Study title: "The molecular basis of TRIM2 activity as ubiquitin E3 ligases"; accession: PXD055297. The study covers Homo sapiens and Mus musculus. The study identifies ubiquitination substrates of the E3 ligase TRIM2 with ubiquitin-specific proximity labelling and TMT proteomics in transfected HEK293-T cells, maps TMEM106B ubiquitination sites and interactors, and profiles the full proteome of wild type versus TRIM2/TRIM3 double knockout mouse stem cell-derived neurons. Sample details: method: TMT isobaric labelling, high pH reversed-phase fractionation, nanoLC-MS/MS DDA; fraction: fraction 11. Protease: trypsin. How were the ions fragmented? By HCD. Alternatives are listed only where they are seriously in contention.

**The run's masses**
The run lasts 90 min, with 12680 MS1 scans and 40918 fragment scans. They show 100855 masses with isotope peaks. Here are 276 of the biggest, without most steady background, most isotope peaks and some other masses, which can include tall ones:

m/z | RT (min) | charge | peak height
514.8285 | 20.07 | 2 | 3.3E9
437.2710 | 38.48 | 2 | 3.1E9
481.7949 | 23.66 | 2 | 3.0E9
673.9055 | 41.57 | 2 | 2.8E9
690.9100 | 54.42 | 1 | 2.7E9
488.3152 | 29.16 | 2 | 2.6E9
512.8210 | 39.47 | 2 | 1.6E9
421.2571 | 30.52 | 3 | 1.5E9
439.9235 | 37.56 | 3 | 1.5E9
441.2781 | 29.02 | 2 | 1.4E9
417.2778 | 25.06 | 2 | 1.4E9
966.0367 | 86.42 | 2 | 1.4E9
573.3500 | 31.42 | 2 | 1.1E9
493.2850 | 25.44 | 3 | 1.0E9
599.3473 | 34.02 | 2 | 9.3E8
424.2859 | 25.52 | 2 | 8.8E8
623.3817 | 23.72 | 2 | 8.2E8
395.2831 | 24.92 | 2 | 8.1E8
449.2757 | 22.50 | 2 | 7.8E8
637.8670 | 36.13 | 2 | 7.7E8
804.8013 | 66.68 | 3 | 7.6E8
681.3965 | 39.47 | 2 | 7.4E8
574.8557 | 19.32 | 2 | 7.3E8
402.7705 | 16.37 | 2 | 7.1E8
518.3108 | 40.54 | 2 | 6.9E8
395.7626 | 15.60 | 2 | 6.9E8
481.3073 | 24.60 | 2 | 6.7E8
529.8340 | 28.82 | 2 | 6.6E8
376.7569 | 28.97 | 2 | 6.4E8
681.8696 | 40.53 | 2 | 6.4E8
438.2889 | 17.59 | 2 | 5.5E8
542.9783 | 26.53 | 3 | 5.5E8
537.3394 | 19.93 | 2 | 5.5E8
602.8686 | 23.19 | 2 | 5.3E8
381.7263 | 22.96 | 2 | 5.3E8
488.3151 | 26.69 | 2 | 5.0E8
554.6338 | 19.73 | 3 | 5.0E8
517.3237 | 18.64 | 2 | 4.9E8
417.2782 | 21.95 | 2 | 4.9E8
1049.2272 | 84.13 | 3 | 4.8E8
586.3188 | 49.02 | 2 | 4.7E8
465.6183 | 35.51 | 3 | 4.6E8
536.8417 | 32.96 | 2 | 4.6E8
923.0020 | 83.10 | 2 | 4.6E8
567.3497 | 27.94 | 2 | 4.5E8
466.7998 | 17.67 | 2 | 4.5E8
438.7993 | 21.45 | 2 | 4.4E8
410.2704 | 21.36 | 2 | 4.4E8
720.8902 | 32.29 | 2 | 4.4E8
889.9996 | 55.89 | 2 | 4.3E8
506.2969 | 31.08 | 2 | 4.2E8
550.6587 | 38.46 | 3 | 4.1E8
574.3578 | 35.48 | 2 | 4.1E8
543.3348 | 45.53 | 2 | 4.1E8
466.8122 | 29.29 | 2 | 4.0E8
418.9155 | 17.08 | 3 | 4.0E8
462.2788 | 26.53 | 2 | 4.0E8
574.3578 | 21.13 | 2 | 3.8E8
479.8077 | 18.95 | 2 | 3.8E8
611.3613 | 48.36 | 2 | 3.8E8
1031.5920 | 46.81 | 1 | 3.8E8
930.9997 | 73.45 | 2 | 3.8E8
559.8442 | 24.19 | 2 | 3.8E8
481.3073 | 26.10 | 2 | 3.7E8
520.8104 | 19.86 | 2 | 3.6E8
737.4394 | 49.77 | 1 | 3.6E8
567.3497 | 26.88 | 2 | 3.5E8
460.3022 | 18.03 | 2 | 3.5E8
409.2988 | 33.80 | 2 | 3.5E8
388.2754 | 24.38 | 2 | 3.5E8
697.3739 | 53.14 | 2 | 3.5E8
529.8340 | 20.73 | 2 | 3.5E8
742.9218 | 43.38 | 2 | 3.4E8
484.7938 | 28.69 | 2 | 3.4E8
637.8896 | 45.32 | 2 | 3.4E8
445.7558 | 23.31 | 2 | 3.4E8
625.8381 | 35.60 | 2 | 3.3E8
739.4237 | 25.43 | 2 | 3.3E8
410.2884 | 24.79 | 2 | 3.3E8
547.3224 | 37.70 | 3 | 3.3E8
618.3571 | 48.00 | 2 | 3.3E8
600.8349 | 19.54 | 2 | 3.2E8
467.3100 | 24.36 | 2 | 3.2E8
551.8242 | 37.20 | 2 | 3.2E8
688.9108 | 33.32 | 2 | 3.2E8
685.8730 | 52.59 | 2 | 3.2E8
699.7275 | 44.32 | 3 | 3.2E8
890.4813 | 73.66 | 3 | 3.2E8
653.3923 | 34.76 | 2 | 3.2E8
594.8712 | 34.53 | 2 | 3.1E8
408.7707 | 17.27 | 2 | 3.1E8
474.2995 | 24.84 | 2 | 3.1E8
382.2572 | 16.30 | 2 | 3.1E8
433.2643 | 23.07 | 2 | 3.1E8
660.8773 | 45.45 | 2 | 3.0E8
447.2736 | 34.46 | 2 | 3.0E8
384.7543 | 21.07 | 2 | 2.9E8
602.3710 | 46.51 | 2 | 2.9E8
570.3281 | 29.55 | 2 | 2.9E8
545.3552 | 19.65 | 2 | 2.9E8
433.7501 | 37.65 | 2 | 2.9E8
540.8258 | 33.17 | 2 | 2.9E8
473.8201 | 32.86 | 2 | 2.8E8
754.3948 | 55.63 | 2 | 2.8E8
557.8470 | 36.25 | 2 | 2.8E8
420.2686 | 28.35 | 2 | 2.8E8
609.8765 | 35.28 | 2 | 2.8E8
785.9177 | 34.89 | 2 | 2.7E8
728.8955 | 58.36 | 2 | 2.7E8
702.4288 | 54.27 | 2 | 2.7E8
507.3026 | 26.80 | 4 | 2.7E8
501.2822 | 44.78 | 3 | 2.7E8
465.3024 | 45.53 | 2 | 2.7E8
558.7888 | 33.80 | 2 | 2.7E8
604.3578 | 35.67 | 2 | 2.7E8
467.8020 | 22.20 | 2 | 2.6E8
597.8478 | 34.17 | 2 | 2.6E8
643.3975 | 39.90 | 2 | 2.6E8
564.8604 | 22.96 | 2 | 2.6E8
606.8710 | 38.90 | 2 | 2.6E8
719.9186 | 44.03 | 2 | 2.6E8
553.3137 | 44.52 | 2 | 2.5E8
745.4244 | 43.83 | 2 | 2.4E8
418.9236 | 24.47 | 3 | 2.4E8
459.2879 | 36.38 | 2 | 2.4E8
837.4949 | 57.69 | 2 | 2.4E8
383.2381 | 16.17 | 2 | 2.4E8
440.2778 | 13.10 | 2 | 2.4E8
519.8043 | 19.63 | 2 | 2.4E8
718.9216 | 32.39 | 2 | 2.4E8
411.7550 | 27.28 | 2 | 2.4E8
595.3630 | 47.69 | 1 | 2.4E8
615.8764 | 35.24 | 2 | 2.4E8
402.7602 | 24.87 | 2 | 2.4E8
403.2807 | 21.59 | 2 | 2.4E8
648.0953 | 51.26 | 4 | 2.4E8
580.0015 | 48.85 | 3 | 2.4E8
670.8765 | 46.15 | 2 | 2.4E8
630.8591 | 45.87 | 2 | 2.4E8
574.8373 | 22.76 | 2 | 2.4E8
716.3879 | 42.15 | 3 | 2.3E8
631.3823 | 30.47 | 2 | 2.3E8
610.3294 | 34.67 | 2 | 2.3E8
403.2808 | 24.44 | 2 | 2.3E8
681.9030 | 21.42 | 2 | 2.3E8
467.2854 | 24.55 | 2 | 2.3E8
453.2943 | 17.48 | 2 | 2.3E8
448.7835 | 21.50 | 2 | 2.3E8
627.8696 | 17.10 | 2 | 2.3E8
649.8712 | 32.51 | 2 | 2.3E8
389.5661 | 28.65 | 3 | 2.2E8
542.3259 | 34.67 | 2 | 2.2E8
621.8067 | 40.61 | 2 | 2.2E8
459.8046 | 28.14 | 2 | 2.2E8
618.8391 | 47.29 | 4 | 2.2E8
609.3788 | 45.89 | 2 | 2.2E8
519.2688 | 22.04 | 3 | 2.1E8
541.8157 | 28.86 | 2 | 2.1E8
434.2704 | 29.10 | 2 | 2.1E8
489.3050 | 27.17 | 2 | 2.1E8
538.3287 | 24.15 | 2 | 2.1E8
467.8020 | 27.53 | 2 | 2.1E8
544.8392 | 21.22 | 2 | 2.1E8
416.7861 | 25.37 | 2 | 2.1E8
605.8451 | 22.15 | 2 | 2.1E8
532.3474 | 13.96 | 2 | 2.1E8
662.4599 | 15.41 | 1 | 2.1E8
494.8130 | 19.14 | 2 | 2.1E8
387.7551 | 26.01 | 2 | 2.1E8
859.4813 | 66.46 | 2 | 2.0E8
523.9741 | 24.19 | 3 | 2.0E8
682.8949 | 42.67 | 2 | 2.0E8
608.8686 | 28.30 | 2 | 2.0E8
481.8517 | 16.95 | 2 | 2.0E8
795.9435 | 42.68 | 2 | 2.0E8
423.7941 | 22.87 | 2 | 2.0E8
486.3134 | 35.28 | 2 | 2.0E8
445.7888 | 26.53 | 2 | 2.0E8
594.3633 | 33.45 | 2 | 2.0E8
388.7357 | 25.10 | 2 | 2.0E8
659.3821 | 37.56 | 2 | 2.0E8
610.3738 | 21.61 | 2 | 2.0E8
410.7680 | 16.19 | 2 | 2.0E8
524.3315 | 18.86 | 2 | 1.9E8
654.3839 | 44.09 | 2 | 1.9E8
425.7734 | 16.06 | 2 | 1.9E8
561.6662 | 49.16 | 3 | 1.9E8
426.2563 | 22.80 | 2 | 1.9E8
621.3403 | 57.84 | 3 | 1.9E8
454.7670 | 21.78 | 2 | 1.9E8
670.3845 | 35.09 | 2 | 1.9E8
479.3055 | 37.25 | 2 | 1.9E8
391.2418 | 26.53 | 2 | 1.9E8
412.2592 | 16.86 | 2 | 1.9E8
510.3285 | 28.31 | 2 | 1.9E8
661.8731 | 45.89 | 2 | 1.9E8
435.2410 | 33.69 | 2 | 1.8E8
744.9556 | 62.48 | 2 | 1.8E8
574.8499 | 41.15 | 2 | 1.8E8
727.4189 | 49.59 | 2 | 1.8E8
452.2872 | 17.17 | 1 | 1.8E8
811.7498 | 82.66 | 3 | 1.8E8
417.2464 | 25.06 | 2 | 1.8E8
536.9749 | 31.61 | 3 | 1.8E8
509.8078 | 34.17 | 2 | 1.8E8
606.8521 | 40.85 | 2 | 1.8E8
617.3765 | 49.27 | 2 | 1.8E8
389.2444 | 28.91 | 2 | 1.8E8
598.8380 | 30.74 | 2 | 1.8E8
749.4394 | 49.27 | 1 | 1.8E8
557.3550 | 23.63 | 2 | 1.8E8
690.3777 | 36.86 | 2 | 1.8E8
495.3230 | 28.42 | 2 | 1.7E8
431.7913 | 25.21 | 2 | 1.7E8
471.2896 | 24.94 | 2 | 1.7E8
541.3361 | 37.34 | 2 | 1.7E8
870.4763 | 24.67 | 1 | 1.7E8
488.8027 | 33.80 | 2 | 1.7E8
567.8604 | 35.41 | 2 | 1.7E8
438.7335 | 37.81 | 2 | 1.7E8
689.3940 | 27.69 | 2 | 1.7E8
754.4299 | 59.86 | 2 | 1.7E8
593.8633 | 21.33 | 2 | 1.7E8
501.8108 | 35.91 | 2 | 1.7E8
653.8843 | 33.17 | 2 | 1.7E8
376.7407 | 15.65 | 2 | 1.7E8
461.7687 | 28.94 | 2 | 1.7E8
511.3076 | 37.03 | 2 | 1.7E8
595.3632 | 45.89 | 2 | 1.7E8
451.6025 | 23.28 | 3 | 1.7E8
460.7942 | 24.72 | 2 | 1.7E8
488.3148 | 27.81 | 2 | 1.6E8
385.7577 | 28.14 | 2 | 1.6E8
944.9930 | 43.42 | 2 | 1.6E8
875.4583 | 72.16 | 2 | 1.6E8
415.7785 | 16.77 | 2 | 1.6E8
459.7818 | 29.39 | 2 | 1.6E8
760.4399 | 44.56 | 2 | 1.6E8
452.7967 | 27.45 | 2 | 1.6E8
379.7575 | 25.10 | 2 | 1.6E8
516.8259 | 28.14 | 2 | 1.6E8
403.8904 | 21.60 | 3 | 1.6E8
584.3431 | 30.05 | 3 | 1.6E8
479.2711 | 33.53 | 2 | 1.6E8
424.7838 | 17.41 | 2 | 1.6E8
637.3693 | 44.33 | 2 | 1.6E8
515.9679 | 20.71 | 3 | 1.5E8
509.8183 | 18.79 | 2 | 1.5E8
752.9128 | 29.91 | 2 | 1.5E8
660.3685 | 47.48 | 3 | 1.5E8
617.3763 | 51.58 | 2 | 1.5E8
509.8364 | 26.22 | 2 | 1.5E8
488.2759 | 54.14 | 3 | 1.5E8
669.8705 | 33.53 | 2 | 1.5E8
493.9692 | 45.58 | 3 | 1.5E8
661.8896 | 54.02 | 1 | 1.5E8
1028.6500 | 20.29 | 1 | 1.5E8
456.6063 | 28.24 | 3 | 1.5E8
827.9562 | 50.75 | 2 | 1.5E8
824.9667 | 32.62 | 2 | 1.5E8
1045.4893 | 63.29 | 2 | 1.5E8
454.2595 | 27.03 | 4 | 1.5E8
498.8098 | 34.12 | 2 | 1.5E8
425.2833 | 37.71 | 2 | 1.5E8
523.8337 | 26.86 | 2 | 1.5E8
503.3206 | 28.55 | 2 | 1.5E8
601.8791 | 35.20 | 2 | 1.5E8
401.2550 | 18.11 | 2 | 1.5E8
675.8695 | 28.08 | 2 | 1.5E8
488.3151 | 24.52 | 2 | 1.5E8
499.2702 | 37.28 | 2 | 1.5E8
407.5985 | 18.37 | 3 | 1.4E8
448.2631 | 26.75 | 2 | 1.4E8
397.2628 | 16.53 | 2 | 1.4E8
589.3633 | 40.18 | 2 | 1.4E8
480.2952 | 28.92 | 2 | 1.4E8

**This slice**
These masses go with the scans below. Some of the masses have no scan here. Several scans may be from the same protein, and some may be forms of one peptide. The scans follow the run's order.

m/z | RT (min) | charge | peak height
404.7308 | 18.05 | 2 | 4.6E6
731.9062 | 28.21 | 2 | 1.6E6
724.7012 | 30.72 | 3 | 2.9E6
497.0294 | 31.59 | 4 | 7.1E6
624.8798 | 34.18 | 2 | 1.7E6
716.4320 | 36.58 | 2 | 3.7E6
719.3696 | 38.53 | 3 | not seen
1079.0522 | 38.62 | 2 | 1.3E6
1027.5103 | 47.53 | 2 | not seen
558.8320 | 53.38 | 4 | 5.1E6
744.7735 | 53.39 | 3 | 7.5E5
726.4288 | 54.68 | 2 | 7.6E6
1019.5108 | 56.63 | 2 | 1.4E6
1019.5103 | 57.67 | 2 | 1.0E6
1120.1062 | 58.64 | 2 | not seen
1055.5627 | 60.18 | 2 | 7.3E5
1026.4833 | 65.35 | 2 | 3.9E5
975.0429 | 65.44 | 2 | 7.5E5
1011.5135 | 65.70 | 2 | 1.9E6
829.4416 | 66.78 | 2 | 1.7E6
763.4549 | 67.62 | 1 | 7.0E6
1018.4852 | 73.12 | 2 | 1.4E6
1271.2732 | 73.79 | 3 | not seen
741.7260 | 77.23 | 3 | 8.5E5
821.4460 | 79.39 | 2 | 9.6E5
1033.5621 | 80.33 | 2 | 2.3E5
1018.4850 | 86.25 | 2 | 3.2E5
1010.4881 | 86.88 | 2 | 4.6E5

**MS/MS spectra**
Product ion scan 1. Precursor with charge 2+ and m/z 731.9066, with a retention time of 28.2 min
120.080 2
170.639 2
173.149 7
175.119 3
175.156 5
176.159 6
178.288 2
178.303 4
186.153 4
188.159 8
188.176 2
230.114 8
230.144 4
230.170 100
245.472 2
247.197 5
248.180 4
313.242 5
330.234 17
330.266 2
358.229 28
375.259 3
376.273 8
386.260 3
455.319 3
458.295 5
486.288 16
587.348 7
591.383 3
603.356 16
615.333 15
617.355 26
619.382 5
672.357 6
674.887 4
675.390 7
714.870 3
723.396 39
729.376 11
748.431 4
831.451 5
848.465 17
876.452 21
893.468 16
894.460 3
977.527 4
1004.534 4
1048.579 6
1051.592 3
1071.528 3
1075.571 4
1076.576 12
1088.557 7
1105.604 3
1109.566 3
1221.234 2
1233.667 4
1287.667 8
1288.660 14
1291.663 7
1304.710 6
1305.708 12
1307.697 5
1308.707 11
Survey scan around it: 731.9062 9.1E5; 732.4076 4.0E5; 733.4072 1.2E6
Assignment: (tmt)-QQEGGFK(tmt)PN
Chance of being right: 0.99
Protein: Paraspeckle component 1 (Pspc1, Q8R326)
Fragment annotation: 230.114 y2 +PN | 977.527 y7 | 1105.604 y8 +Q | 358.229 b1 +(tmt)-Q | 486.288 b2 +Q | 615.333 b3 +E | 672.357 b4 +G | 729.376 b5 +G | 876.452 b6 +F | 617.355 b7^2 +K(tmt) | 831.451 y6-NH3 | 1088.557 y8-NH3 | 330.234 a1 | 458.295 a2 | 723.396 parent-NH3^2 | 619.382 int. GGFK(tmt) | 120.080 Imm-F | 230.170 cleaved tag

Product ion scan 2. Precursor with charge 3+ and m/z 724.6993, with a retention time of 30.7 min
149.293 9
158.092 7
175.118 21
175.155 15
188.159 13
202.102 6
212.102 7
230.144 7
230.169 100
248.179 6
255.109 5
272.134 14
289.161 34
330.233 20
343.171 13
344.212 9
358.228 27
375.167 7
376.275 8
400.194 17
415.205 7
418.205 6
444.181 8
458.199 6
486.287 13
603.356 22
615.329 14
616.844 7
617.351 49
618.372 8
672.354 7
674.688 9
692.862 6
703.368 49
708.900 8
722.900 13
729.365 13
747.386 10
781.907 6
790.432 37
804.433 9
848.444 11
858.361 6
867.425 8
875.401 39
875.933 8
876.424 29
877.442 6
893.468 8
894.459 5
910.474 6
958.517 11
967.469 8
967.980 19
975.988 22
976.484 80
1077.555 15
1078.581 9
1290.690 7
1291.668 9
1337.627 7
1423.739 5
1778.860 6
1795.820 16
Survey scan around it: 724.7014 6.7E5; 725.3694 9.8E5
Relative to scan 1, the neutral mass is about 709.28 Da heavier. Recurring here: that scan's b1, b2, b3, b4, b5 and b7^2.
Assignment: (tmt)-QQEGGFK(tmt)PNYM(ox)ENR
Chance of being right: 0.99
Protein: Paraspeckle component 1 (Pspc1, Q8R326)
Fragment annotation: 175.118 y1 +R | 289.161 y2 +N | 418.205 y3 +E | 358.228 b1 +(tmt)-Q | 486.287 b2 +Q | 615.329 b3 +E | 672.354 b4 +G | 729.365 b5 +G | 617.351 b7^2 +FK(tmt) | 722.900 b9^2 +PN | 804.433 b10^2 +Y | 158.092 y1-NH3 | 272.134 y2-NH3 | 400.194 y3-H2O | 875.401 y7-CH4SO | 330.233 a1 | 703.368 parent-CH4SO^3 | 375.167 int. PNY | 230.169 cleaved tag

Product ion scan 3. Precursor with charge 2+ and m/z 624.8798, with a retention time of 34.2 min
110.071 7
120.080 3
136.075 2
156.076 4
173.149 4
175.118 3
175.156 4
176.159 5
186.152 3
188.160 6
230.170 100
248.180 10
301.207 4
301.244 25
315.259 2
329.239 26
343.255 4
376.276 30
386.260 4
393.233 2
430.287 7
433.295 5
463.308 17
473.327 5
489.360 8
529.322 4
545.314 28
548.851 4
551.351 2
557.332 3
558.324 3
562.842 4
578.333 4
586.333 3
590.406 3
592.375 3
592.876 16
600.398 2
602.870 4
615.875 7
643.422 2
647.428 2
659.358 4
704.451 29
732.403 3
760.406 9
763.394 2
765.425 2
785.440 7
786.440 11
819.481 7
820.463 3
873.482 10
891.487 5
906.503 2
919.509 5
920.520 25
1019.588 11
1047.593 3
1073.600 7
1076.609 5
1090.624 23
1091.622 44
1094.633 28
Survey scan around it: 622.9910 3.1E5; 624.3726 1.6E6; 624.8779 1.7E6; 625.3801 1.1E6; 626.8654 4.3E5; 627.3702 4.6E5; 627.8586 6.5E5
Assignment: (tmt)-VTDGGTIK(tmt)
Chance of being right: 0.99
Protein: Immunoglobulin superfamily member 21 (Igsf21, Q7TNR6)
Fragment annotation: 376.276 y1 +K(tmt) | 489.360 y2 +I | 590.406 y3 +T | 647.428 y4 +G | 704.451 y5 +G | 819.481 y6 +D | 920.520 y7 +T | 329.239 b1 +(tmt)-V | 430.287 b2 +T | 545.314 b3 +D | 659.358 b5 +GG | 760.406 b6 +T | 873.482 b7 +I | 301.244 a1 | 615.875 parent-H2O^2 | 230.170 cleaved tag

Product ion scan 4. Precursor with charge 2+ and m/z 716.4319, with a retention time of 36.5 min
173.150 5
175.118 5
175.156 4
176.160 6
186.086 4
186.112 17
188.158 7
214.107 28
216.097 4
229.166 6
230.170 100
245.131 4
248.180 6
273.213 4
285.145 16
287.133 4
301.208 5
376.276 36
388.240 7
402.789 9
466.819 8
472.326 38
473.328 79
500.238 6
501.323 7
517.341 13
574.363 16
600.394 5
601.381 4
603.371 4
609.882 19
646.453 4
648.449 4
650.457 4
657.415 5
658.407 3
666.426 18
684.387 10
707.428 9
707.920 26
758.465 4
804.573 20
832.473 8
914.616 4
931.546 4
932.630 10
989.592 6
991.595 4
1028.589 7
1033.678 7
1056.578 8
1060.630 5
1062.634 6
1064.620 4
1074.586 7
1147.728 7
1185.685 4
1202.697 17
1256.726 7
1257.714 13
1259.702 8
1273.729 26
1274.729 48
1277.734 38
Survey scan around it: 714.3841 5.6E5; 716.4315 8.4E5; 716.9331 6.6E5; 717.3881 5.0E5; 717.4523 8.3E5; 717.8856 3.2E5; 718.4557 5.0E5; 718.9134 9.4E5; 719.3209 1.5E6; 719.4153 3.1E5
Assignment: (tmt)-ASLVGQSSPK(tmt)
Chance of being right: 0.99
Protein: Nucleolar protein 58 (Nop58, Q6DFW4)
Fragment annotation: 376.276 y1 +K(tmt) | 473.328 y2 +P | 832.473 y6 | 931.546 y7 +V | 301.208 b1 +(tmt)-A | 388.240 b2 +S | 501.323 b3 +L | 600.394 b4 +V | 657.415 b5 +G | 1056.578 b9 | 273.213 a1 | 1028.589 a9 | 707.428 parent-H2O^2 | 707.920 parent-NH3^2 | 230.170 cleaved tag

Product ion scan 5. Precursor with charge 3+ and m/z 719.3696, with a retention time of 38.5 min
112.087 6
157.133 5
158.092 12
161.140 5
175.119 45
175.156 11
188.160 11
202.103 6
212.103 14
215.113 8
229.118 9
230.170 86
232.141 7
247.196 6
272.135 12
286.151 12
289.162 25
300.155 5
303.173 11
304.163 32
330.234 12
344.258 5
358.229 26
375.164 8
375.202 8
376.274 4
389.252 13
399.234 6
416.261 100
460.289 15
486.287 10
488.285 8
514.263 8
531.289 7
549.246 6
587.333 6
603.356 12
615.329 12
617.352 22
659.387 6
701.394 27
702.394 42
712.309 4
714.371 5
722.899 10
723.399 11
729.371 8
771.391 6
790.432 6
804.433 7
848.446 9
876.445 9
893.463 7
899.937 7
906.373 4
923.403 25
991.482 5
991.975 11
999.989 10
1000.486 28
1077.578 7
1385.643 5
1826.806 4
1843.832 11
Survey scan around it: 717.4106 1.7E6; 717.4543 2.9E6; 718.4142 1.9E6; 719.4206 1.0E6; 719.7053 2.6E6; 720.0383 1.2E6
Compared with scan 2, this peptide measures about 15.99 Da lighter. Shared peaks include that scan's b2, b3, b5, b7^2, b9^2, b10^2, y1 and y2.
Assignment: (tmt)-QQEGGFK(tmt)PNYMENR
Chance of being right: 0.99
Protein: Paraspeckle component 1 (Pspc1, Q8R326)
Fragment annotation: 175.119 y1 +R | 289.162 y2 +N | 549.246 y4 +ME | 712.309 y5 +Y | 923.403 y7 +PN | 714.371 y9^2 +FK(tmt) | 771.391 y11^2 +GG | 899.937 y13^2 +QE | 358.229 b1 +(tmt)-Q | 486.287 b2 +Q | 615.329 b3 +E | 729.371 b5 +GG | 876.445 b6 +F | 617.352 b7^2 +K(tmt) | 722.899 b9^2 +PN | 804.433 b10^2 +Y | 158.092 y1-NH3 | 272.135 y2-NH3 | 906.373 y7-NH3 | 330.234 a1 | 587.333 a3 | 848.446 a6 | 375.164 int. PNY | 112.087 Imm-R-NH3 | 230.170 cleaved tag | 723.399 b9^2 iso1

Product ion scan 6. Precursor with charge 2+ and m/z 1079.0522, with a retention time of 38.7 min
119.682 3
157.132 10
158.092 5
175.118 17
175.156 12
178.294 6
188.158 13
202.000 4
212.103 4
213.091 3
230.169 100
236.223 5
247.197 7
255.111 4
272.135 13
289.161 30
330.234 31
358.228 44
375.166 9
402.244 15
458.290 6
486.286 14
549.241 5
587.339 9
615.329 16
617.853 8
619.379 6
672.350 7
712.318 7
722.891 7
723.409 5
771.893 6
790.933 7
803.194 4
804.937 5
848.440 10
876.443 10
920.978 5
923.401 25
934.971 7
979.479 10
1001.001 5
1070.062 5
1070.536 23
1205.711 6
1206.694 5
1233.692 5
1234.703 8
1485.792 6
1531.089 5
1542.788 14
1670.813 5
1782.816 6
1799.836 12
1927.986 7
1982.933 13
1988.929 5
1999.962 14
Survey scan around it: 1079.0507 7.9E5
Assignment: (tmt)-QQEGGFK(tmt)PNYMENR isolated at M+1
Chance of being right: 0.99
Protein: Paraspeckle component 1 (Pspc1, Q8R326)
Fragment annotation: 175.118 y1 +R | 289.161 y2 +N | 549.241 y4 +ME | 923.401 y7 +PNY | 1670.813 y12 | 358.228 b1 +(tmt)-Q | 486.286 b2 +Q | 615.329 b3 +E | 672.350 b4 +G | 876.443 b6 +GF | 1233.692 b7 +K(tmt) | 158.092 y1-NH3 | 272.135 y2-NH3 | 330.234 a1 | 458.290 a2 | 587.339 a3 | 848.440 a6 | 375.166 int. PNY | 619.379 int. GGFK(tmt) | 230.169 cleaved tag | 1234.703 b7 iso1

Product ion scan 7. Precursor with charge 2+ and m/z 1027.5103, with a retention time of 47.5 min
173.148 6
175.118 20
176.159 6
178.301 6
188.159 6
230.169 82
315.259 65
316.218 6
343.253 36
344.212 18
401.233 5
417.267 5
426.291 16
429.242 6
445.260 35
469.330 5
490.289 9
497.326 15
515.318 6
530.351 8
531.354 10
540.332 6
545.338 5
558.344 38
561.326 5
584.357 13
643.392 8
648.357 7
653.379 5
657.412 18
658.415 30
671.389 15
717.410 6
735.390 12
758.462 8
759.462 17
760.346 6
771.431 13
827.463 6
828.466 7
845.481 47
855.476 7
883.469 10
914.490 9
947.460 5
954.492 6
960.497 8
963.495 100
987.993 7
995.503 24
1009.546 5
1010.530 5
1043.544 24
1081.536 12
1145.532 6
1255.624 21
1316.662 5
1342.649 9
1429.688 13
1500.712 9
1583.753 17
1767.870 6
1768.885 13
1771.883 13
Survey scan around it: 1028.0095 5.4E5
Assignment: (tmt)-IM(ox)ASSPDM(ox)DQATVSALR
Chance of being right: 0.99
Protein: Pyrroline-5-carboxylate reductase 1, mitochondrial (Pycr1, Q922W5)
Fragment annotation: 175.118 y1 +R | 545.338 y5 | 845.481 y8 +QAT | 343.253 b1 +(tmt)-I | 490.289 b2 +M(ox) | 561.326 b3 +A | 648.357 b4 +S | 735.390 b5 +S | 947.460 b7 +PD | 429.242 y4-NH3 | 827.463 y8-H2O | 1043.544 y10-CH4SO | 1255.624 y12-CH4SO | 1342.649 y13-CH4SO | 1429.688 y14-CH4SO | 426.291 b2-CH4SO | 497.326 b3-CH4SO | 584.357 b4-CH4SO | 671.389 b5-CH4SO | 883.469 b7-CH4SO | 1145.532 b9-CH4SO | 315.259 a1 | 995.503 parent-CH4SO^2 | 230.169 cleaved tag

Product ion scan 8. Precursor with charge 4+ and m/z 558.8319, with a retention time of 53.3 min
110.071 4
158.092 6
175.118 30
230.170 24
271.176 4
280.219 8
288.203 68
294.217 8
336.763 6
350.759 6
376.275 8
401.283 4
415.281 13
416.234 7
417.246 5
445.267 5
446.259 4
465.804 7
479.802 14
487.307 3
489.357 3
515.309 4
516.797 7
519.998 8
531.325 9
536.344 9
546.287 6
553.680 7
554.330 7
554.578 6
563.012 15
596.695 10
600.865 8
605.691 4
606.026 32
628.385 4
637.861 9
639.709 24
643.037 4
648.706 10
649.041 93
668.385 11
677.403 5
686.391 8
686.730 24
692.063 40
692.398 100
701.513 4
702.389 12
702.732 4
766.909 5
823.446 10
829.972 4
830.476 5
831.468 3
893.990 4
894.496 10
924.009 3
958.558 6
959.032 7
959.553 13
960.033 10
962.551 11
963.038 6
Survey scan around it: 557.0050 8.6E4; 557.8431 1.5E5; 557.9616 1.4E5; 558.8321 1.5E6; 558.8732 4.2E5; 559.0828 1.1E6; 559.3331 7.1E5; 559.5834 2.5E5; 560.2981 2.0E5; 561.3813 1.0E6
Assignment: (tmt)-K(tmt)LEELEK(tmt)EEELR
Chance of being right: 0.99
Protein: GTP-binding protein 4 (Gtpbp4, Q99ME9)
Fragment annotation: 175.118 y1 +R | 288.203 y2 +L | 417.246 y3 +E | 546.287 y4 +E | 516.797 y6^2 +K(tmt)E | 637.861 y8^2 +LE | 702.389 y9^2 +E | 766.909 y10^2 +E | 823.446 y11^2 +L | 294.217 b1^2 +(tmt)-K(tmt) | 350.759 b2^2 +L | 415.281 b3^2 +E | 479.802 b4^2 +E | 536.344 b5^2 +L | 600.865 b6^2 +E | 519.998 b7^3 +K(tmt) | 563.012 b8^3 +E | 606.026 b9^3 +E | 649.041 b10^3 +E | 686.730 b11^3 +L | 158.092 y1-NH3 | 271.176 y2-NH3 | 554.330 parent-H2O^4 | 554.578 parent-NH3^4 | 487.307 int. EK(tmt) | 230.170 cleaved tag

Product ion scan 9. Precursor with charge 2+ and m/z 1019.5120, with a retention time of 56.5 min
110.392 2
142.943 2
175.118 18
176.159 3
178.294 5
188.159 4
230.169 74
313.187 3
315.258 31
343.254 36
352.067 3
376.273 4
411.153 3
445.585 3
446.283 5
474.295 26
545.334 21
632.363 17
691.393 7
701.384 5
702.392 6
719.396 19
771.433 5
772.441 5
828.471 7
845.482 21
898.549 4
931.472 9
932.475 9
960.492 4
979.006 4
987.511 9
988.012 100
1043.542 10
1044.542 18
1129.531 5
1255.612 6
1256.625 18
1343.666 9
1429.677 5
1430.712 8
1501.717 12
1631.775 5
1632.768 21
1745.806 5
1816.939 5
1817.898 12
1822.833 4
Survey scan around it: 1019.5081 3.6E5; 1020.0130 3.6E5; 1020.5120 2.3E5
Against scan 7, the neutral mass is about 16.00 Da lighter. Recurring here: that scan's b1, y1 and y8. Moved by the same mass: scan 7's b2 to 474.295, b3 to 545.334, b4 to 632.363, b5 to 719.396, b7 to 931.472.
Assignment: (tmt)-IMASSPDM(ox)DQATVSALR
Chance of being right: 0.99
Protein: Pyrroline-5-carboxylate reductase 1, mitochondrial (Pycr1, Q922W5)
Fragment annotation: 175.118 y1 +R | 845.482 y8 | 343.254 b1 +(tmt)-I | 474.295 b2 +M | 545.334 b3 +A | 632.363 b4 +S | 719.396 b5 +S | 931.472 b7 +PD | 1043.542 y10-CH4SO | 1631.775 y16-CH4SO | 701.384 b5-H2O | 1429.677 b12-CH4SO | 315.258 a1 | 987.511 parent-CH4SO^2 | 230.169 cleaved tag | 932.475 b7 iso1

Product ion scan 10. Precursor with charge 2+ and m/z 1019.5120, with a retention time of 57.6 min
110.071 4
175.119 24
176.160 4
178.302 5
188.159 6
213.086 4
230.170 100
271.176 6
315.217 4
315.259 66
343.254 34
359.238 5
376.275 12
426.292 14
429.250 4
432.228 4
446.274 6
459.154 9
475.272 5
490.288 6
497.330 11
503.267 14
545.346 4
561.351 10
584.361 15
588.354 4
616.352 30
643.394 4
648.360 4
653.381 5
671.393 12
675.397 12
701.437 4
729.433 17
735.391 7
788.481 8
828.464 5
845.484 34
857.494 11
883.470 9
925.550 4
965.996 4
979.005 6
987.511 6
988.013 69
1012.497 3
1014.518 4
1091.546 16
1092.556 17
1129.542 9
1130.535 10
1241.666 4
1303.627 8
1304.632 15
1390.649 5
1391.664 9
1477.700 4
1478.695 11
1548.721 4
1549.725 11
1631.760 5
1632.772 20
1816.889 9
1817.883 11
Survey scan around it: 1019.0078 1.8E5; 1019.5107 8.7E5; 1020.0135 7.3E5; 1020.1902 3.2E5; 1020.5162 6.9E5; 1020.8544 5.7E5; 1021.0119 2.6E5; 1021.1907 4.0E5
Same precursor as scan 9. A modification may sit on another residue here, which would move the fragments between the two sites. Recurring here: scan 9's b1, y1 and y8.
Assignment: (tmt)-IM(ox)ASSPDMDQATVSALR
Chance of being right: 0.99
Protein: Pyrroline-5-carboxylate reductase 1, mitochondrial (Pycr1, Q922W5)
Fragment annotation: 175.119 y1 +R | 359.238 y3 +AL | 446.274 y4 +S | 545.346 y5 +V | 845.484 y8 +QAT | 1091.546 y10 +MD | 1303.627 y12 +PD | 1390.649 y13 +S | 1477.700 y14 +S | 1548.721 y15 +A | 343.254 b1 +(tmt)-I | 490.288 b2 +M(ox) | 648.360 b4 +AS | 735.391 b5 +S | 271.176 y2-NH3 | 429.250 y4-NH3 | 828.464 y8-NH3 | 1631.760 y16-CH4SO | 426.292 b2-CH4SO | 497.330 b3-CH4SO | 584.361 b4-CH4SO | 671.393 b5-CH4SO | 883.470 b7-CH4SO | 1014.518 b8-CH4SO | 1129.542 b9-CH4SO | 315.259 a1 | 987.511 parent-CH4SO^2 | 459.154 int. PDMD | 230.170 cleaved tag | 1092.556 y10 iso1 | 1130.535 b9-CH4SO iso1 | 1391.664 y13 iso1

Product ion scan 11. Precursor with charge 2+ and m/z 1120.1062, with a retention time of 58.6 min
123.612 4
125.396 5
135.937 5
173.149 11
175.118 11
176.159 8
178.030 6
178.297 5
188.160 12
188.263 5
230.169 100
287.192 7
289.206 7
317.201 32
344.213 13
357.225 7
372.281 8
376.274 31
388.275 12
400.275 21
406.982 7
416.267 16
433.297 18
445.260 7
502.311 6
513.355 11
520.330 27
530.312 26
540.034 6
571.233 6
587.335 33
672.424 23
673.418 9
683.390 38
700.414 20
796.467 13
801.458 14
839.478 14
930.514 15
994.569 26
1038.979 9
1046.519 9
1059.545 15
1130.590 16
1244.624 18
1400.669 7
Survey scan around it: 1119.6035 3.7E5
Assignment: (tmt)-SVNGITEEADPTIYSGK(tmt)
Chance of being right: 0.90
Protein: Cold shock domain-containing protein E1 (CSDE1, O75534, Homo sapiens)
Fragment annotation: 376.274 y1 +K(tmt) | 433.297 y2 +G | 520.330 y3 +S | 683.390 y4 +Y | 796.467 y5 +I | 994.569 y7 +PT | 317.201 b1 +(tmt)-S | 416.267 b2 +V | 530.312 b3 +N | 587.335 b4 +G | 700.414 b5 +I | 801.458 b6 +T | 930.514 b7 +E | 1059.545 b8 +E | 1130.590 b9 +A | 289.206 a1 | 388.275 a2 | 502.311 a3 | 672.424 a5 | 230.169 cleaved tag

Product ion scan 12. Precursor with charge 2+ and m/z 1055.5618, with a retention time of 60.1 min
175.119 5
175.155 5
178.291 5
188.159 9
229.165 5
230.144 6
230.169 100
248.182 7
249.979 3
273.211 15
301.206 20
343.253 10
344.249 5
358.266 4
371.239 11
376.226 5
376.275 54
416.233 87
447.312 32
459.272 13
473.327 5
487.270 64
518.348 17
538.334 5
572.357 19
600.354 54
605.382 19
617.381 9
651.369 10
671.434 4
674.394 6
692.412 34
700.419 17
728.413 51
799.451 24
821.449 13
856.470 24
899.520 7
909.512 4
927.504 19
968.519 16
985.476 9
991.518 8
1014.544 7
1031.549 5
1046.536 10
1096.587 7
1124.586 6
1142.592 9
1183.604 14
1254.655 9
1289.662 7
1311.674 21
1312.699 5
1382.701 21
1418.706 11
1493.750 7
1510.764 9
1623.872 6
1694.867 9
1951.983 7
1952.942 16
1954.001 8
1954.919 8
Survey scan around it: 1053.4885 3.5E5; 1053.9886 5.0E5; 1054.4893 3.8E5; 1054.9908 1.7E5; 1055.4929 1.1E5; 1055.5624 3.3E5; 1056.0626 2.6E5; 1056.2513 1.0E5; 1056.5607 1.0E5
Assignment: (tmt)-ADALQAGASQFESSAAK(tmt)
Chance of being right: 0.99
Protein: Vesicle-associated membrane protein 1 (Vamp1, Q62442)
Fragment annotation: 376.275 y1 +K(tmt) | 447.312 y2 +A | 518.348 y3 +A | 605.382 y4 +S | 692.412 y5 +S | 821.449 y6 +E | 968.519 y7 +F | 1096.587 y8 +Q | 1183.604 y9 +S | 1254.655 y10 +A | 1311.674 y11 +G | 1382.701 y12 +A | 1510.764 y13 +Q | 1623.872 y14 +L | 1694.867 y15 +A | 301.206 b1 +(tmt)-A | 416.233 b2 +D | 487.270 b3 +A | 600.354 b4 +L | 728.413 b5 +Q | 799.451 b6 +A | 856.470 b7 +G | 927.504 b8 +A | 1014.544 b9 +S | 1142.592 b10 +Q | 1289.662 b11 +F | 1418.706 b12 +E | 358.266 y1-H2O | 674.394 y5-H2O | 1493.750 y13-NH3 | 1124.586 b10-H2O | 273.211 a1 | 459.272 a3 | 572.357 a4 | 700.419 a5 | 230.169 cleaved tag

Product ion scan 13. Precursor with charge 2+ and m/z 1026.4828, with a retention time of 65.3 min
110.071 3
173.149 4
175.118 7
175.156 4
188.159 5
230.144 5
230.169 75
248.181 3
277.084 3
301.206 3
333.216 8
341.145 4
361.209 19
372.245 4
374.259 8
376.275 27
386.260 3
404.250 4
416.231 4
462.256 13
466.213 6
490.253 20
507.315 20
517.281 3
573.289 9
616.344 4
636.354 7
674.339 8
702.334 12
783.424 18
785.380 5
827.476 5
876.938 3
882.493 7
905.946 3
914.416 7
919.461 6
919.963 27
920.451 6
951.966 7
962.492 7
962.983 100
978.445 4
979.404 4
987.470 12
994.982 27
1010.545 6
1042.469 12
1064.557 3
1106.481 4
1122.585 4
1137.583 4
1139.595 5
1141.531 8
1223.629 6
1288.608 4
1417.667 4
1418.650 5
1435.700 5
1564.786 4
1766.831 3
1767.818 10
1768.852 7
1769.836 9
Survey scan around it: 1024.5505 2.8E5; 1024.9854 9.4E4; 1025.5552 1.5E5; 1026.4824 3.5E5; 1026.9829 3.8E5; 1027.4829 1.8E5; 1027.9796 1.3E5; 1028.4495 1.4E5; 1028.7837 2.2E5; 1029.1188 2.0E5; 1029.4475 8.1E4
Assignment: (tmt)-MEM(ox)EM(ox)EQVFEMK(tmt)
Chance of being right: 0.99
Protein: Septin-7 (Septin7, O55131)
Fragment annotation: 376.275 y1 +K(tmt) | 507.315 y2 +M | 636.354 y3 +E | 783.424 y4 +F | 882.493 y5 +V | 1010.545 y6 +Q | 1139.595 y7 +E | 361.209 b1 +(tmt)-M | 490.253 b2 +E | 573.289 b3-CH4SO | 702.334 b4-CH4SO | 333.216 a1 | 462.256 a2 | 230.169 cleaved tag

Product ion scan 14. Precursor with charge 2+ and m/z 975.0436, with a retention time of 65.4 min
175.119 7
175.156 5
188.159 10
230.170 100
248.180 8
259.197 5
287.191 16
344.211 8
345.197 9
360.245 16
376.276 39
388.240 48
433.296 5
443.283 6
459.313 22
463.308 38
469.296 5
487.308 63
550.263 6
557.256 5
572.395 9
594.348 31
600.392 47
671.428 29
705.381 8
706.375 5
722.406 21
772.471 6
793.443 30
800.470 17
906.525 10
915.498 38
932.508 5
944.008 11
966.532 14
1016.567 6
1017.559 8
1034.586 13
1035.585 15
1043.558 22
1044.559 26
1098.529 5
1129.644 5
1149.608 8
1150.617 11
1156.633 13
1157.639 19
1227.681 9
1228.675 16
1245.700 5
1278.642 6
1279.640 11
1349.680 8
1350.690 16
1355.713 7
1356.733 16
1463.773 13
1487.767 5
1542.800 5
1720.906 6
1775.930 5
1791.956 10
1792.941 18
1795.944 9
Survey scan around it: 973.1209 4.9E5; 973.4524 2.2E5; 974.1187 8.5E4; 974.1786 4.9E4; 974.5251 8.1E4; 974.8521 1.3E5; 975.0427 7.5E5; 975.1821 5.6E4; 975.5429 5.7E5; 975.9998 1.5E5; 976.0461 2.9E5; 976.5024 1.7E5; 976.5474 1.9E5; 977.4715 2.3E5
Assignment: (tmt)-GTVLAEDQLAQMSK(tmt)
Chance of being right: 0.99
Protein: Vacuolar-sorting protein SNF8 (Snf8, Q9CZ28)
Fragment annotation: 376.276 y1 +K(tmt) | 463.308 y2 +S | 594.348 y3 +M | 722.406 y4 +Q | 793.443 y5 +A | 906.525 y6 +L | 1034.586 y7 +Q | 1149.608 y8 +D | 1349.680 y10 +AE | 287.191 b1 +(tmt)-G | 388.240 b2 +T | 487.308 b3 +V | 600.392 b4 +L | 671.428 b5 +A | 800.470 b6 +E | 915.498 b7 +D | 1043.558 b8 +Q | 1156.633 b9 +L | 1227.681 b10 +A | 705.381 y4-NH3 | 1016.567 y7-H2O | 1017.559 y7-NH3 | 469.296 b3-H2O | 259.197 a1 | 360.245 a2 | 459.313 a3 | 572.395 a4 | 772.471 a6 | 966.532 parent-NH3^2 | 230.170 cleaved tag | 1035.585 y7 iso1 | 1044.559 b8 iso1 | 1150.617 y8 iso1

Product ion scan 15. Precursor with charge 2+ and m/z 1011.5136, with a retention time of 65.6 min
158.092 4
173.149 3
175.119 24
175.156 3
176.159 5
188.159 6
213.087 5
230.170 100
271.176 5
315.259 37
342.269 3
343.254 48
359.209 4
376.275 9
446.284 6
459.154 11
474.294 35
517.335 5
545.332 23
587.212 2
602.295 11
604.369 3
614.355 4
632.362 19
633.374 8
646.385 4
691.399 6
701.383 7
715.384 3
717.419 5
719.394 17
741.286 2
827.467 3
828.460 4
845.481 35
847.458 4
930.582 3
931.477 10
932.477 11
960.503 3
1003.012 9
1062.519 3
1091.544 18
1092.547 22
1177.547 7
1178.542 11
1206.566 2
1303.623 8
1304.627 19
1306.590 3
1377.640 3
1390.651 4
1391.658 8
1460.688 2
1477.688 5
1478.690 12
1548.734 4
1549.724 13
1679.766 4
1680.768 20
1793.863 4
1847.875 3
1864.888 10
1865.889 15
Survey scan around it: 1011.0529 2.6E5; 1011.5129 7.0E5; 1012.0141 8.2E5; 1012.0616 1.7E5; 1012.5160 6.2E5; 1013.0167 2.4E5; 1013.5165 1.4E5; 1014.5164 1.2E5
Relative to scan 9, this peptide measures about 16.00 Da lighter. Recurring here: scan 9's b1, b2, b3, b4, b5, b7, y1 and y8.
Assignment: (tmt)-IMASSPDMDQATVSALR
Chance of being right: 0.99
Protein: Pyrroline-5-carboxylate reductase 1, mitochondrial (Pycr1, Q922W5)
Fragment annotation: 175.119 y1 +R | 646.385 y6 | 717.419 y7 +A | 845.481 y8 +Q | 960.503 y9 +D | 1091.544 y10 +M | 1206.566 y11 +D | 1303.623 y12 +P | 1390.651 y13 +S | 1548.734 y15 +AS | 1679.766 y16 +M | 343.254 b1 +(tmt)-I | 474.294 b2 +M | 545.332 b3 +A | 632.362 b4 +S | 719.394 b5 +S | 931.477 b7 +PD | 1062.519 b8 +M | 1177.547 b9 +D | 1477.688 b12 +QAT | 1847.875 b16 | 158.092 y1-NH3 | 271.176 y2-NH3 | 827.467 y8-H2O | 828.460 y8-NH3 | 614.355 b4-H2O | 701.383 b5-H2O | 1460.688 b12-NH3 | 315.259 a1 | 517.335 a3 | 604.369 a4 | 691.399 a5 | 1003.012 parent-NH3^2 | 213.087 int. PD | 459.154 int. PDMD | 587.212 int. PDMDQ | 230.170 cleaved tag | 932.477 b7 iso1 | 1092.547 y10 iso1

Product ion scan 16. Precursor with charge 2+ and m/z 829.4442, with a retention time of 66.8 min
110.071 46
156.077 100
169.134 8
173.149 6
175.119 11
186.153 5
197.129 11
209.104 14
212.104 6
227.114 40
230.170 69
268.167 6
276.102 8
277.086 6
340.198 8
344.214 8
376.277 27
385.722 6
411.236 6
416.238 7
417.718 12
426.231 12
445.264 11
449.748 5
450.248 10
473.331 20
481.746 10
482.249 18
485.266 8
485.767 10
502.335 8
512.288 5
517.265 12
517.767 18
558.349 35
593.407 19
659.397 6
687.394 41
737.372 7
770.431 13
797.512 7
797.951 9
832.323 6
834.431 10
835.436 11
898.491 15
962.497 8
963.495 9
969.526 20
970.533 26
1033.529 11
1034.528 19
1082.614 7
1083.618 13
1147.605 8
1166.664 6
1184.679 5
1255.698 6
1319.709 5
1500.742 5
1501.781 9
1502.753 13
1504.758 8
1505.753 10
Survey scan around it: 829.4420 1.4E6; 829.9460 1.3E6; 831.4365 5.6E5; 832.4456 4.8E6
Assignment: (tmt)-NTIEM(ox)QAITALAH
Chance of being right: 0.99
Protein: GTP-binding protein 4 (Gtpbp4, Q99ME9)
Fragment annotation: 156.077 y1 +H | 227.114 y2 +A | 340.198 y3 +L | 411.236 y4 +A | 512.288 y5 +T | 344.214 b1 +(tmt)-N | 445.264 b2 +T | 558.349 b3 +I | 687.394 b4 +E | 834.431 b5 +M(ox) | 962.497 b6 +Q | 1033.529 b7 +A | 209.104 y2-H2O | 770.431 b5-CH4SO | 898.491 b6-CH4SO | 969.526 b7-CH4SO | 1082.614 b8-CH4SO | 659.397 a4 | 110.071 Imm-H | 230.170 cleaved tag | 963.495 b6 iso1

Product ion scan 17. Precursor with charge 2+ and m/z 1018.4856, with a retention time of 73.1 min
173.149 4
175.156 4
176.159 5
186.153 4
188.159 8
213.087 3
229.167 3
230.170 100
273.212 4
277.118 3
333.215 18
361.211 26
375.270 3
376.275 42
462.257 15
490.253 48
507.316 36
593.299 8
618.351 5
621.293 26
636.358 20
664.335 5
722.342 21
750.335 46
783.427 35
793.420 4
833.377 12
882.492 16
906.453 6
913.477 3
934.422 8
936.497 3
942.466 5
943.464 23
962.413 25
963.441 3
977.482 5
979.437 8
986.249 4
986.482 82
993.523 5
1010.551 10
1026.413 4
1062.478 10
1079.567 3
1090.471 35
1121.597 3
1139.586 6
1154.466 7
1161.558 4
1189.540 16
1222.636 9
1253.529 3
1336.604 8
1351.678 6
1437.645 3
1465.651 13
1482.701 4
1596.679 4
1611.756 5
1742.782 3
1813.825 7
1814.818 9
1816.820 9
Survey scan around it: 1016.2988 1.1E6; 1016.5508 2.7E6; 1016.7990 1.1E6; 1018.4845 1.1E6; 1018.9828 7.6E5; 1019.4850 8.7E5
Against scan 13, the neutral mass is about 15.99 Da lighter. Shared peaks include scan 13's b2, y1, y2, y3, y4, y5, y6 and y7.
Assignment: (tmt)-MEMEM(ox)EQVFEMK(tmt)
Chance of being right: 0.99
Protein: Septin-7 (Septin7, O55131)
Fragment annotation: 376.275 y1 +K(tmt) | 507.316 y2 +M | 636.358 y3 +E | 783.427 y4 +F | 882.492 y5 +V | 1010.551 y6 +Q | 1139.586 y7 +E | 361.211 b1 +(tmt)-M | 490.253 b2 +E | 621.293 b3 +M | 750.335 b4 +E | 1026.413 b6 +M(ox)E | 1154.466 b7 +Q | 1253.529 b8 +V | 618.351 y3-H2O | 993.523 y6-NH3 | 1222.636 y8-CH4SO | 1351.678 y9-CH4SO | 1611.756 y11-CH4SO | 833.377 b5-CH4SO | 962.413 b6-CH4SO | 1090.471 b7-CH4SO | 1189.540 b8-CH4SO | 1336.604 b9-CH4SO | 1465.651 b10-CH4SO | 333.215 a1 | 462.257 a2 | 593.299 a3 | 722.342 a4 | 986.482 parent-CH4SO^2 | 277.118 int. FE | 230.170 cleaved tag

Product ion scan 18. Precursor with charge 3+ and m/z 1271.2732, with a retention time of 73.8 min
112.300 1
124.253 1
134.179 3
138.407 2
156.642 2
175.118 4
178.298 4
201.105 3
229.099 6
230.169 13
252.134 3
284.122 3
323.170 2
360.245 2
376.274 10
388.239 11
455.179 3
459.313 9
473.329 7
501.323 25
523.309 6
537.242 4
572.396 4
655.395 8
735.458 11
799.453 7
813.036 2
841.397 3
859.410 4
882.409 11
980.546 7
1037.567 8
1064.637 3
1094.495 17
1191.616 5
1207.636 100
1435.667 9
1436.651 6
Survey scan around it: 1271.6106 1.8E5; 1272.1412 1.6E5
Assignment: (tmt)-GTIPGPPMGPGPAMGPEGAANMGTPMIPDNGAVHNDR isolated at M+1
Chance of being right: 0.90
Protein: Paraspeckle component 1 (Pspc1, Q8R326)
Fragment annotation: 175.118 y1 +R | 882.409 y8 | 1094.495 y10 +PD | 1435.667 y13 +PMI | 388.239 b2 +(tmt)-GT | 501.323 b3 +I | 655.395 b5 +PG | 980.546 b8 +PPM | 1037.567 b9 +G | 360.245 a2 | 473.329 a3 | 252.134 int. PGP | 284.122 int. GPE | 323.170 int. PGPA | 230.169 cleaved tag

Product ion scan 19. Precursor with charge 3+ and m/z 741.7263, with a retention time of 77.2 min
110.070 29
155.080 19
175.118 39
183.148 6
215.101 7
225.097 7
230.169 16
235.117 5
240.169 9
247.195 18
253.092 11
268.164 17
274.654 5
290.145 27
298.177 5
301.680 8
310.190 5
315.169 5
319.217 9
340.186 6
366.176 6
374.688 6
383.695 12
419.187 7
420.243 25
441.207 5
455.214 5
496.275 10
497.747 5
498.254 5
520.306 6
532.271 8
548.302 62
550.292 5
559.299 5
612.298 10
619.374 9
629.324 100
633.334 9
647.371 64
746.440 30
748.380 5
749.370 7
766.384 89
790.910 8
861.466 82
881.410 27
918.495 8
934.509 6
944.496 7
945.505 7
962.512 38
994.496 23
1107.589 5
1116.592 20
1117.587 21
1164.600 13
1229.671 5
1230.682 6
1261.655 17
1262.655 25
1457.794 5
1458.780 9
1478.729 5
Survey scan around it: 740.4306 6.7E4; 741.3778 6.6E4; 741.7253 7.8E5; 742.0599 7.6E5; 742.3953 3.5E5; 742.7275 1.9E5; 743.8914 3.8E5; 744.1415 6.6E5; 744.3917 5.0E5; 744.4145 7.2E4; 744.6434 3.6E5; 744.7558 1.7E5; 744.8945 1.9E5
Assignment: (tmt)-W(kyn)QVVDTPGILDHPLEDR
Chance of being right: 0.90
Protein: GTP-binding protein 4 (Gtpbp4, Q99ME9)
Fragment annotation: 175.118 y1 +R | 290.145 y2 +D | 419.187 y3 +E | 532.271 y4 +L | 629.324 y5 +P | 315.169 y5^2 | 766.384 y6 +H | 383.695 y6^2 | 881.410 y7 +D | 441.207 y7^2 | 994.496 y8 +L | 497.747 y8^2 | 1107.589 y9 +I | 1164.600 y10 +G | 1261.655 y11 +P | 420.243 b1 +(tmt)-W(kyn) | 548.302 b2 +Q | 647.371 b3 +V | 746.440 b4 +V | 861.466 b5 +D | 962.512 b6 +T | 1116.592 b8 +PG | 1229.671 b9 +I | 1457.794 b11 +LD | 612.298 y5-NH3 | 748.380 y6-H2O | 374.688 y6-H2O^2 | 944.496 b6-H2O | 520.306 a2 | 619.374 a3 | 155.080 int. PG | 215.101 int. VD | 225.097 int. DH-CO | 235.117 int. HP | 253.092 int. DH | 268.164 int. PGI | 340.186 int. PLE | 366.176 int. LDH | 455.214 int. PLED | 496.275 int. PGILD | 633.334 int. PGILDH | 110.070 Imm-H | 230.169 cleaved tag | 945.505 b6-H2O iso1 | 1117.587 b8 iso1 | 1230.682 b9 iso1 | 1262.655 y11 iso1

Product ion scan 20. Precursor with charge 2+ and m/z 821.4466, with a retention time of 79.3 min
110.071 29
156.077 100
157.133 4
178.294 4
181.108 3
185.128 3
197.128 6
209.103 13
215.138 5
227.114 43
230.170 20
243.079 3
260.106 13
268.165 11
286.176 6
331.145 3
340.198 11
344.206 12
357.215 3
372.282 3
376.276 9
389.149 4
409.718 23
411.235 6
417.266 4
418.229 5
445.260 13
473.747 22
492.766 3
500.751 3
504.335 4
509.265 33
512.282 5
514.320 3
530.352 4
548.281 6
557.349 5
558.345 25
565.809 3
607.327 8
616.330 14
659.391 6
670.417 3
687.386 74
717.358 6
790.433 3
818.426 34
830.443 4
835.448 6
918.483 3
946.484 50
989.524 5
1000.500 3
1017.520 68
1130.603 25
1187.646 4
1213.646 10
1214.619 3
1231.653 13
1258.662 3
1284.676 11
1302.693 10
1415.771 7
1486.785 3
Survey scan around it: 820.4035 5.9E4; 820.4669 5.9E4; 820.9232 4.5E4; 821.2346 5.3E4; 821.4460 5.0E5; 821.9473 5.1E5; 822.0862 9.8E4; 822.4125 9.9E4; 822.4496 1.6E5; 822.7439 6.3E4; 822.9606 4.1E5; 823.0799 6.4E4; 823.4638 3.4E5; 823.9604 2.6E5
Relative to scan 16, this peptide measures about 16.00 Da lighter. Recurring here: that scan's b2, b3, b4, y1, y2, y3, y4 and y5. Moved by the same mass: that scan's b5 to 818.426, b6 to 946.484, b7 to 1017.520.
Assignment: (tmt)-NTIEMQAITALAH
Chance of being right: 0.99
Protein: GTP-binding protein 4 (Gtpbp4, Q99ME9)
Fragment annotation: 156.077 y1 +H | 227.114 y2 +A | 340.198 y3 +L | 411.235 y4 +A | 512.282 y5 +T | 445.260 b2 +(tmt)-NT | 558.345 b3 +I | 687.386 b4 +E | 818.426 b5 +M | 946.484 b6 +Q | 1017.520 b7 +A | 1130.603 b8 +I | 1231.653 b9 +T | 1302.693 b10 +A | 1415.771 b11 +L | 209.103 y2-H2O | 1000.500 b7-NH3 | 1213.646 b9-H2O | 1214.619 b9-NH3 | 1284.676 b10-H2O | 417.266 a2 | 530.352 a3 | 659.391 a4 | 790.433 a5 | 989.524 a7 | 157.133 int. AI-CO | 185.128 int. AI | 197.128 int. TI-H2O | 215.138 int. TI | 260.106 int. MQ | 268.165 int. AIT-H2O | 286.176 int. AIT | 331.145 int. MQA | 357.215 int. AITA | 389.149 int. EMQ | 110.071 Imm-H | 230.170 cleaved tag

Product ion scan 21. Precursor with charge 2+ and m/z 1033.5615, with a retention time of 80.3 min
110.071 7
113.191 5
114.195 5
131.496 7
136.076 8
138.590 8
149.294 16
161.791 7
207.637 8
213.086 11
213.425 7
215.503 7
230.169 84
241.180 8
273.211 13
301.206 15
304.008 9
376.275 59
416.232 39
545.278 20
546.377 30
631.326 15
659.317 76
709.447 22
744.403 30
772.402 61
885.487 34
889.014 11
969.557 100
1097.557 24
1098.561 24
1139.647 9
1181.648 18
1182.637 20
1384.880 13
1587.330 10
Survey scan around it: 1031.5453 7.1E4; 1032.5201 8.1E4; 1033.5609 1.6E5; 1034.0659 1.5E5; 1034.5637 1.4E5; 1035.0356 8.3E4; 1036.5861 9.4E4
Assignment: (tmt)-ADENILPDPYYGLK(tmt)
Chance of being right: 0.99
Protein: Cell migration-inducing and hyaluronan-binding protein (Cemip, Q8BI06)
Fragment annotation: 376.275 y1 +K(tmt) | 546.377 y3 +GL | 709.447 y4 +Y | 969.557 y6 +PY | 1181.648 y8 +PD | 301.206 b1 +(tmt)-A | 416.232 b2 +D | 545.278 b3 +E | 659.317 b4 +N | 772.402 b5 +I | 885.487 b6 +L | 1097.557 b8 +PD | 273.211 a1 | 631.326 a4 | 744.403 a5 | 213.086 int. PD | 136.076 Imm-Y | 230.169 cleaved tag | 1098.561 b8 iso1

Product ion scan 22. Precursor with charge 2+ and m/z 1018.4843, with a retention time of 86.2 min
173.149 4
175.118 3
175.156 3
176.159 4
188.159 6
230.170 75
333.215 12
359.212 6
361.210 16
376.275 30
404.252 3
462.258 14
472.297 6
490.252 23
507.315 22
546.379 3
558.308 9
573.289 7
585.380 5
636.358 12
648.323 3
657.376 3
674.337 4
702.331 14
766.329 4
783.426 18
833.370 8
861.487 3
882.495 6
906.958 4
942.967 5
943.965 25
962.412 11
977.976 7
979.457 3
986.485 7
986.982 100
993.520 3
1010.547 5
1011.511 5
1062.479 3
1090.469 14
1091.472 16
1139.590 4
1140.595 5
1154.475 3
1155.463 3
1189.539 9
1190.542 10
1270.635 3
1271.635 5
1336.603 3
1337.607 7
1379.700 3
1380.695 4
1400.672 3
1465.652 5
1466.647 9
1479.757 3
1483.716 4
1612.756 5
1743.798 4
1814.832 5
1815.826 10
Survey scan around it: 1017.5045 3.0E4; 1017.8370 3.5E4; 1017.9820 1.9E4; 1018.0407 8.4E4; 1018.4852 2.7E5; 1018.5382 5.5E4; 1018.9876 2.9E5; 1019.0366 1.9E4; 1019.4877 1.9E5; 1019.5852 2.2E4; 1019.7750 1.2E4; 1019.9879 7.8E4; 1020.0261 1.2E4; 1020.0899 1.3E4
Same precursor as scan 17, but 13 min later. A modification may sit on another residue here, which would move the fragments between the two sites. The peaks in common include that scan's b7, y1, y2, y3, y4, y5, y6 and y7.
Assignment: (tmt)-MEM(ox)EMEQVFEMK(tmt)
Chance of being right: 0.99
Protein: Septin-7 (Septin7, O55131)
Fragment annotation: 376.275 y1 +K(tmt) | 507.315 y2 +M | 636.358 y3 +E | 783.426 y4 +F | 882.495 y5 +V | 1010.547 y6 +Q | 1139.590 y7 +E | 1270.635 y8 +M | 361.210 b1 +(tmt)-M | 490.252 b2 +E | 766.329 b4 +M(ox)E | 1154.475 b7 +MEQ | 993.520 y6-NH3 | 573.289 b3-CH4SO | 702.331 b4-CH4SO | 833.370 b5-CH4SO | 962.412 b6-CH4SO | 1090.469 b7-CH4SO | 1189.539 b8-CH4SO | 1336.603 b9-CH4SO | 1465.652 b10-CH4SO | 333.215 a1 | 462.258 a2 | 986.485 parent-CH4SO^2 | 230.170 cleaved tag | 1091.472 b7-CH4SO iso1 | 1190.542 b8-CH4SO iso1 | 1271.635 y8 iso1 | 1466.647 b10-CH4SO iso1

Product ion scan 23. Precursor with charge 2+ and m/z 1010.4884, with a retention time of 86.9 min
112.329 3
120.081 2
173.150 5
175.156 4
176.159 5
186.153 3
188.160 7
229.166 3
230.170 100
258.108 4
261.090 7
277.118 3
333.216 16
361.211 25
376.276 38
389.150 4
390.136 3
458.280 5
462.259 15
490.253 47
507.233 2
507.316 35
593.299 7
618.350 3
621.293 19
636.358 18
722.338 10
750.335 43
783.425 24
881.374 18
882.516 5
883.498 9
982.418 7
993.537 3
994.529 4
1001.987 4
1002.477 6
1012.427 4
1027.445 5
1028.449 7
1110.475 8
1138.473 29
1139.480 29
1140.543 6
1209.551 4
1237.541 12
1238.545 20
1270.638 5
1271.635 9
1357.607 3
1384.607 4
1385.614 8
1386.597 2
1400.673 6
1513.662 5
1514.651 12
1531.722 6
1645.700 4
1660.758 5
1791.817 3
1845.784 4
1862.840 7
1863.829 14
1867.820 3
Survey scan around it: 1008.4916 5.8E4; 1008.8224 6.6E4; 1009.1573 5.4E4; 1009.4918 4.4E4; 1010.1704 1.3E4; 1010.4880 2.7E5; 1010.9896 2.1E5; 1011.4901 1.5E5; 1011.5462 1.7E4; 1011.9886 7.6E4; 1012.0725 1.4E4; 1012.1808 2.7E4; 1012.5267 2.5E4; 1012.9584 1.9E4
Relative to scan 22, this peptide measures about 15.99 Da lighter. The peaks in common include that scan's b1, b2, y1, y2, y3, y4 and y8. Shifted by that mass: that scan's b4 to 750.335, b7 to 1138.473.
Assignment: (tmt)-MEMEMEQVFEMK(tmt)
Chance of being right: 0.99
Protein: Septin-7 (Septin7, O55131)
Fragment annotation: 376.276 y1 +K(tmt) | 507.316 y2 +M | 636.358 y3 +E | 783.425 y4 +F | 1270.638 y8 | 361.211 b1 +(tmt)-M | 490.253 b2 +E | 621.293 b3 +M | 750.335 b4 +E | 881.374 b5 +M | 1138.473 b7 +EQ | 1237.541 b8 +V | 1384.607 b9 +F | 1513.662 b10 +E | 618.350 y3-H2O | 333.216 a1 | 462.259 a2 | 593.299 a3 | 722.338 a4 | 1110.475 a7 | 1209.551 a8 | 258.108 int. EQ | 261.090 int. EM | 277.118 int. FE | 389.150 int. MEQ | 390.136 int. EME | 120.081 Imm-F | 230.170 cleaved tag | 1139.480 b7 iso1

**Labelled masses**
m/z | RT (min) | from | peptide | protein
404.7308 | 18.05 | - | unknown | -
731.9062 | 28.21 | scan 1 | (tmt)-QQEGGFK(tmt)PN | Pspc1
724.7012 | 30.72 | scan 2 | (tmt)-QQEGGFK(tmt)PNYM(ox)ENR | Pspc1
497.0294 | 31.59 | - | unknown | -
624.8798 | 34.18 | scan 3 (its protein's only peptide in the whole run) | (tmt)-VTDGGTIK(tmt) | Igsf21 (rests on one peptide)
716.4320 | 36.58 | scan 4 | (tmt)-ASLVGQSSPK(tmt) | Nop58
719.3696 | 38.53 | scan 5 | (tmt)-QQEGGFK(tmt)PNYMENR | Pspc1
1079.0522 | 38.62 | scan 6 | (tmt)-QQEGGFK(tmt)PNYMENR isolated at M+1 | Pspc1
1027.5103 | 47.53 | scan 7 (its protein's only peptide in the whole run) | (tmt)-IM(ox)ASSPDM(ox)DQATVSALR | Pycr1 (rests on one peptide)
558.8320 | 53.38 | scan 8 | (tmt)-K(tmt)LEELEK(tmt)EEELR | Gtpbp4
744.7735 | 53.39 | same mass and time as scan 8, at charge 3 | (tmt)-K(tmt)LEELEK(tmt)EEELR | Gtpbp4
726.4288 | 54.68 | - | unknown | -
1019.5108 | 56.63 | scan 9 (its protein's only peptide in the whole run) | (tmt)-IMASSPDM(ox)DQATVSALR | Pycr1 (rests on one peptide)
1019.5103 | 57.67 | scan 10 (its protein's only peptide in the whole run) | (tmt)-IM(ox)ASSPDMDQATVSALR | Pycr1 (rests on one peptide)
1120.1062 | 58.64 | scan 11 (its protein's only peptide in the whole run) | (tmt)-SVNGITEEADPTIYSGK(tmt) | CSDE1 (rests on one peptide)
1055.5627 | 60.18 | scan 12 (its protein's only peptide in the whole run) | (tmt)-ADALQAGASQFESSAAK(tmt) | Vamp1 (rests on one peptide)
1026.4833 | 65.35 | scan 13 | (tmt)-MEM(ox)EM(ox)EQVFEMK(tmt) | Septin7
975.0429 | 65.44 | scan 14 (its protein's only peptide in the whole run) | (tmt)-GTVLAEDQLAQMSK(tmt) | Snf8 (rests on one peptide)
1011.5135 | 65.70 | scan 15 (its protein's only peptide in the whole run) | (tmt)-IMASSPDMDQATVSALR | Pycr1 (rests on one peptide)
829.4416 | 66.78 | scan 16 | (tmt)-NTIEM(ox)QAITALAH | Gtpbp4
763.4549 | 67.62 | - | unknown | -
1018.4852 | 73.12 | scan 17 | (tmt)-MEMEM(ox)EQVFEMK(tmt) | Septin7
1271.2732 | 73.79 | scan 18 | (tmt)-GTIPGPPMGPGPAMGPEGAANMGTPMIPDNGAVHNDR isolated at M+1 | Pspc1
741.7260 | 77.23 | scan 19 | (tmt)-W(kyn)QVVDTPGILDHPLEDR | Gtpbp4
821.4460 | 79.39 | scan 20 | (tmt)-NTIEMQAITALAH | Gtpbp4
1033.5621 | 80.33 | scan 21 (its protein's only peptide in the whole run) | (tmt)-ADENILPDPYYGLK(tmt) | Cemip (rests on one peptide)
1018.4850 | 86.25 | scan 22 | (tmt)-MEM(ox)EMEQVFEMK(tmt) | Septin7
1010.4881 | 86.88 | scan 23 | (tmt)-MEMEMEQVFEMK(tmt) | Septin7

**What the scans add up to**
- Scans 1, 2, 5, 6 and 18: 3 peptides of Paraspeckle component 1 (Pspc1, Q8R326). These scans cover residues 374-387 and 430-466 of its 523 residues.
- Scans 8, 16, 19 and 20: 3 peptides of GTP-binding protein 4 (Gtpbp4, Q99ME9). These scans cover residues 217-246 and 449-460 of its 634 residues.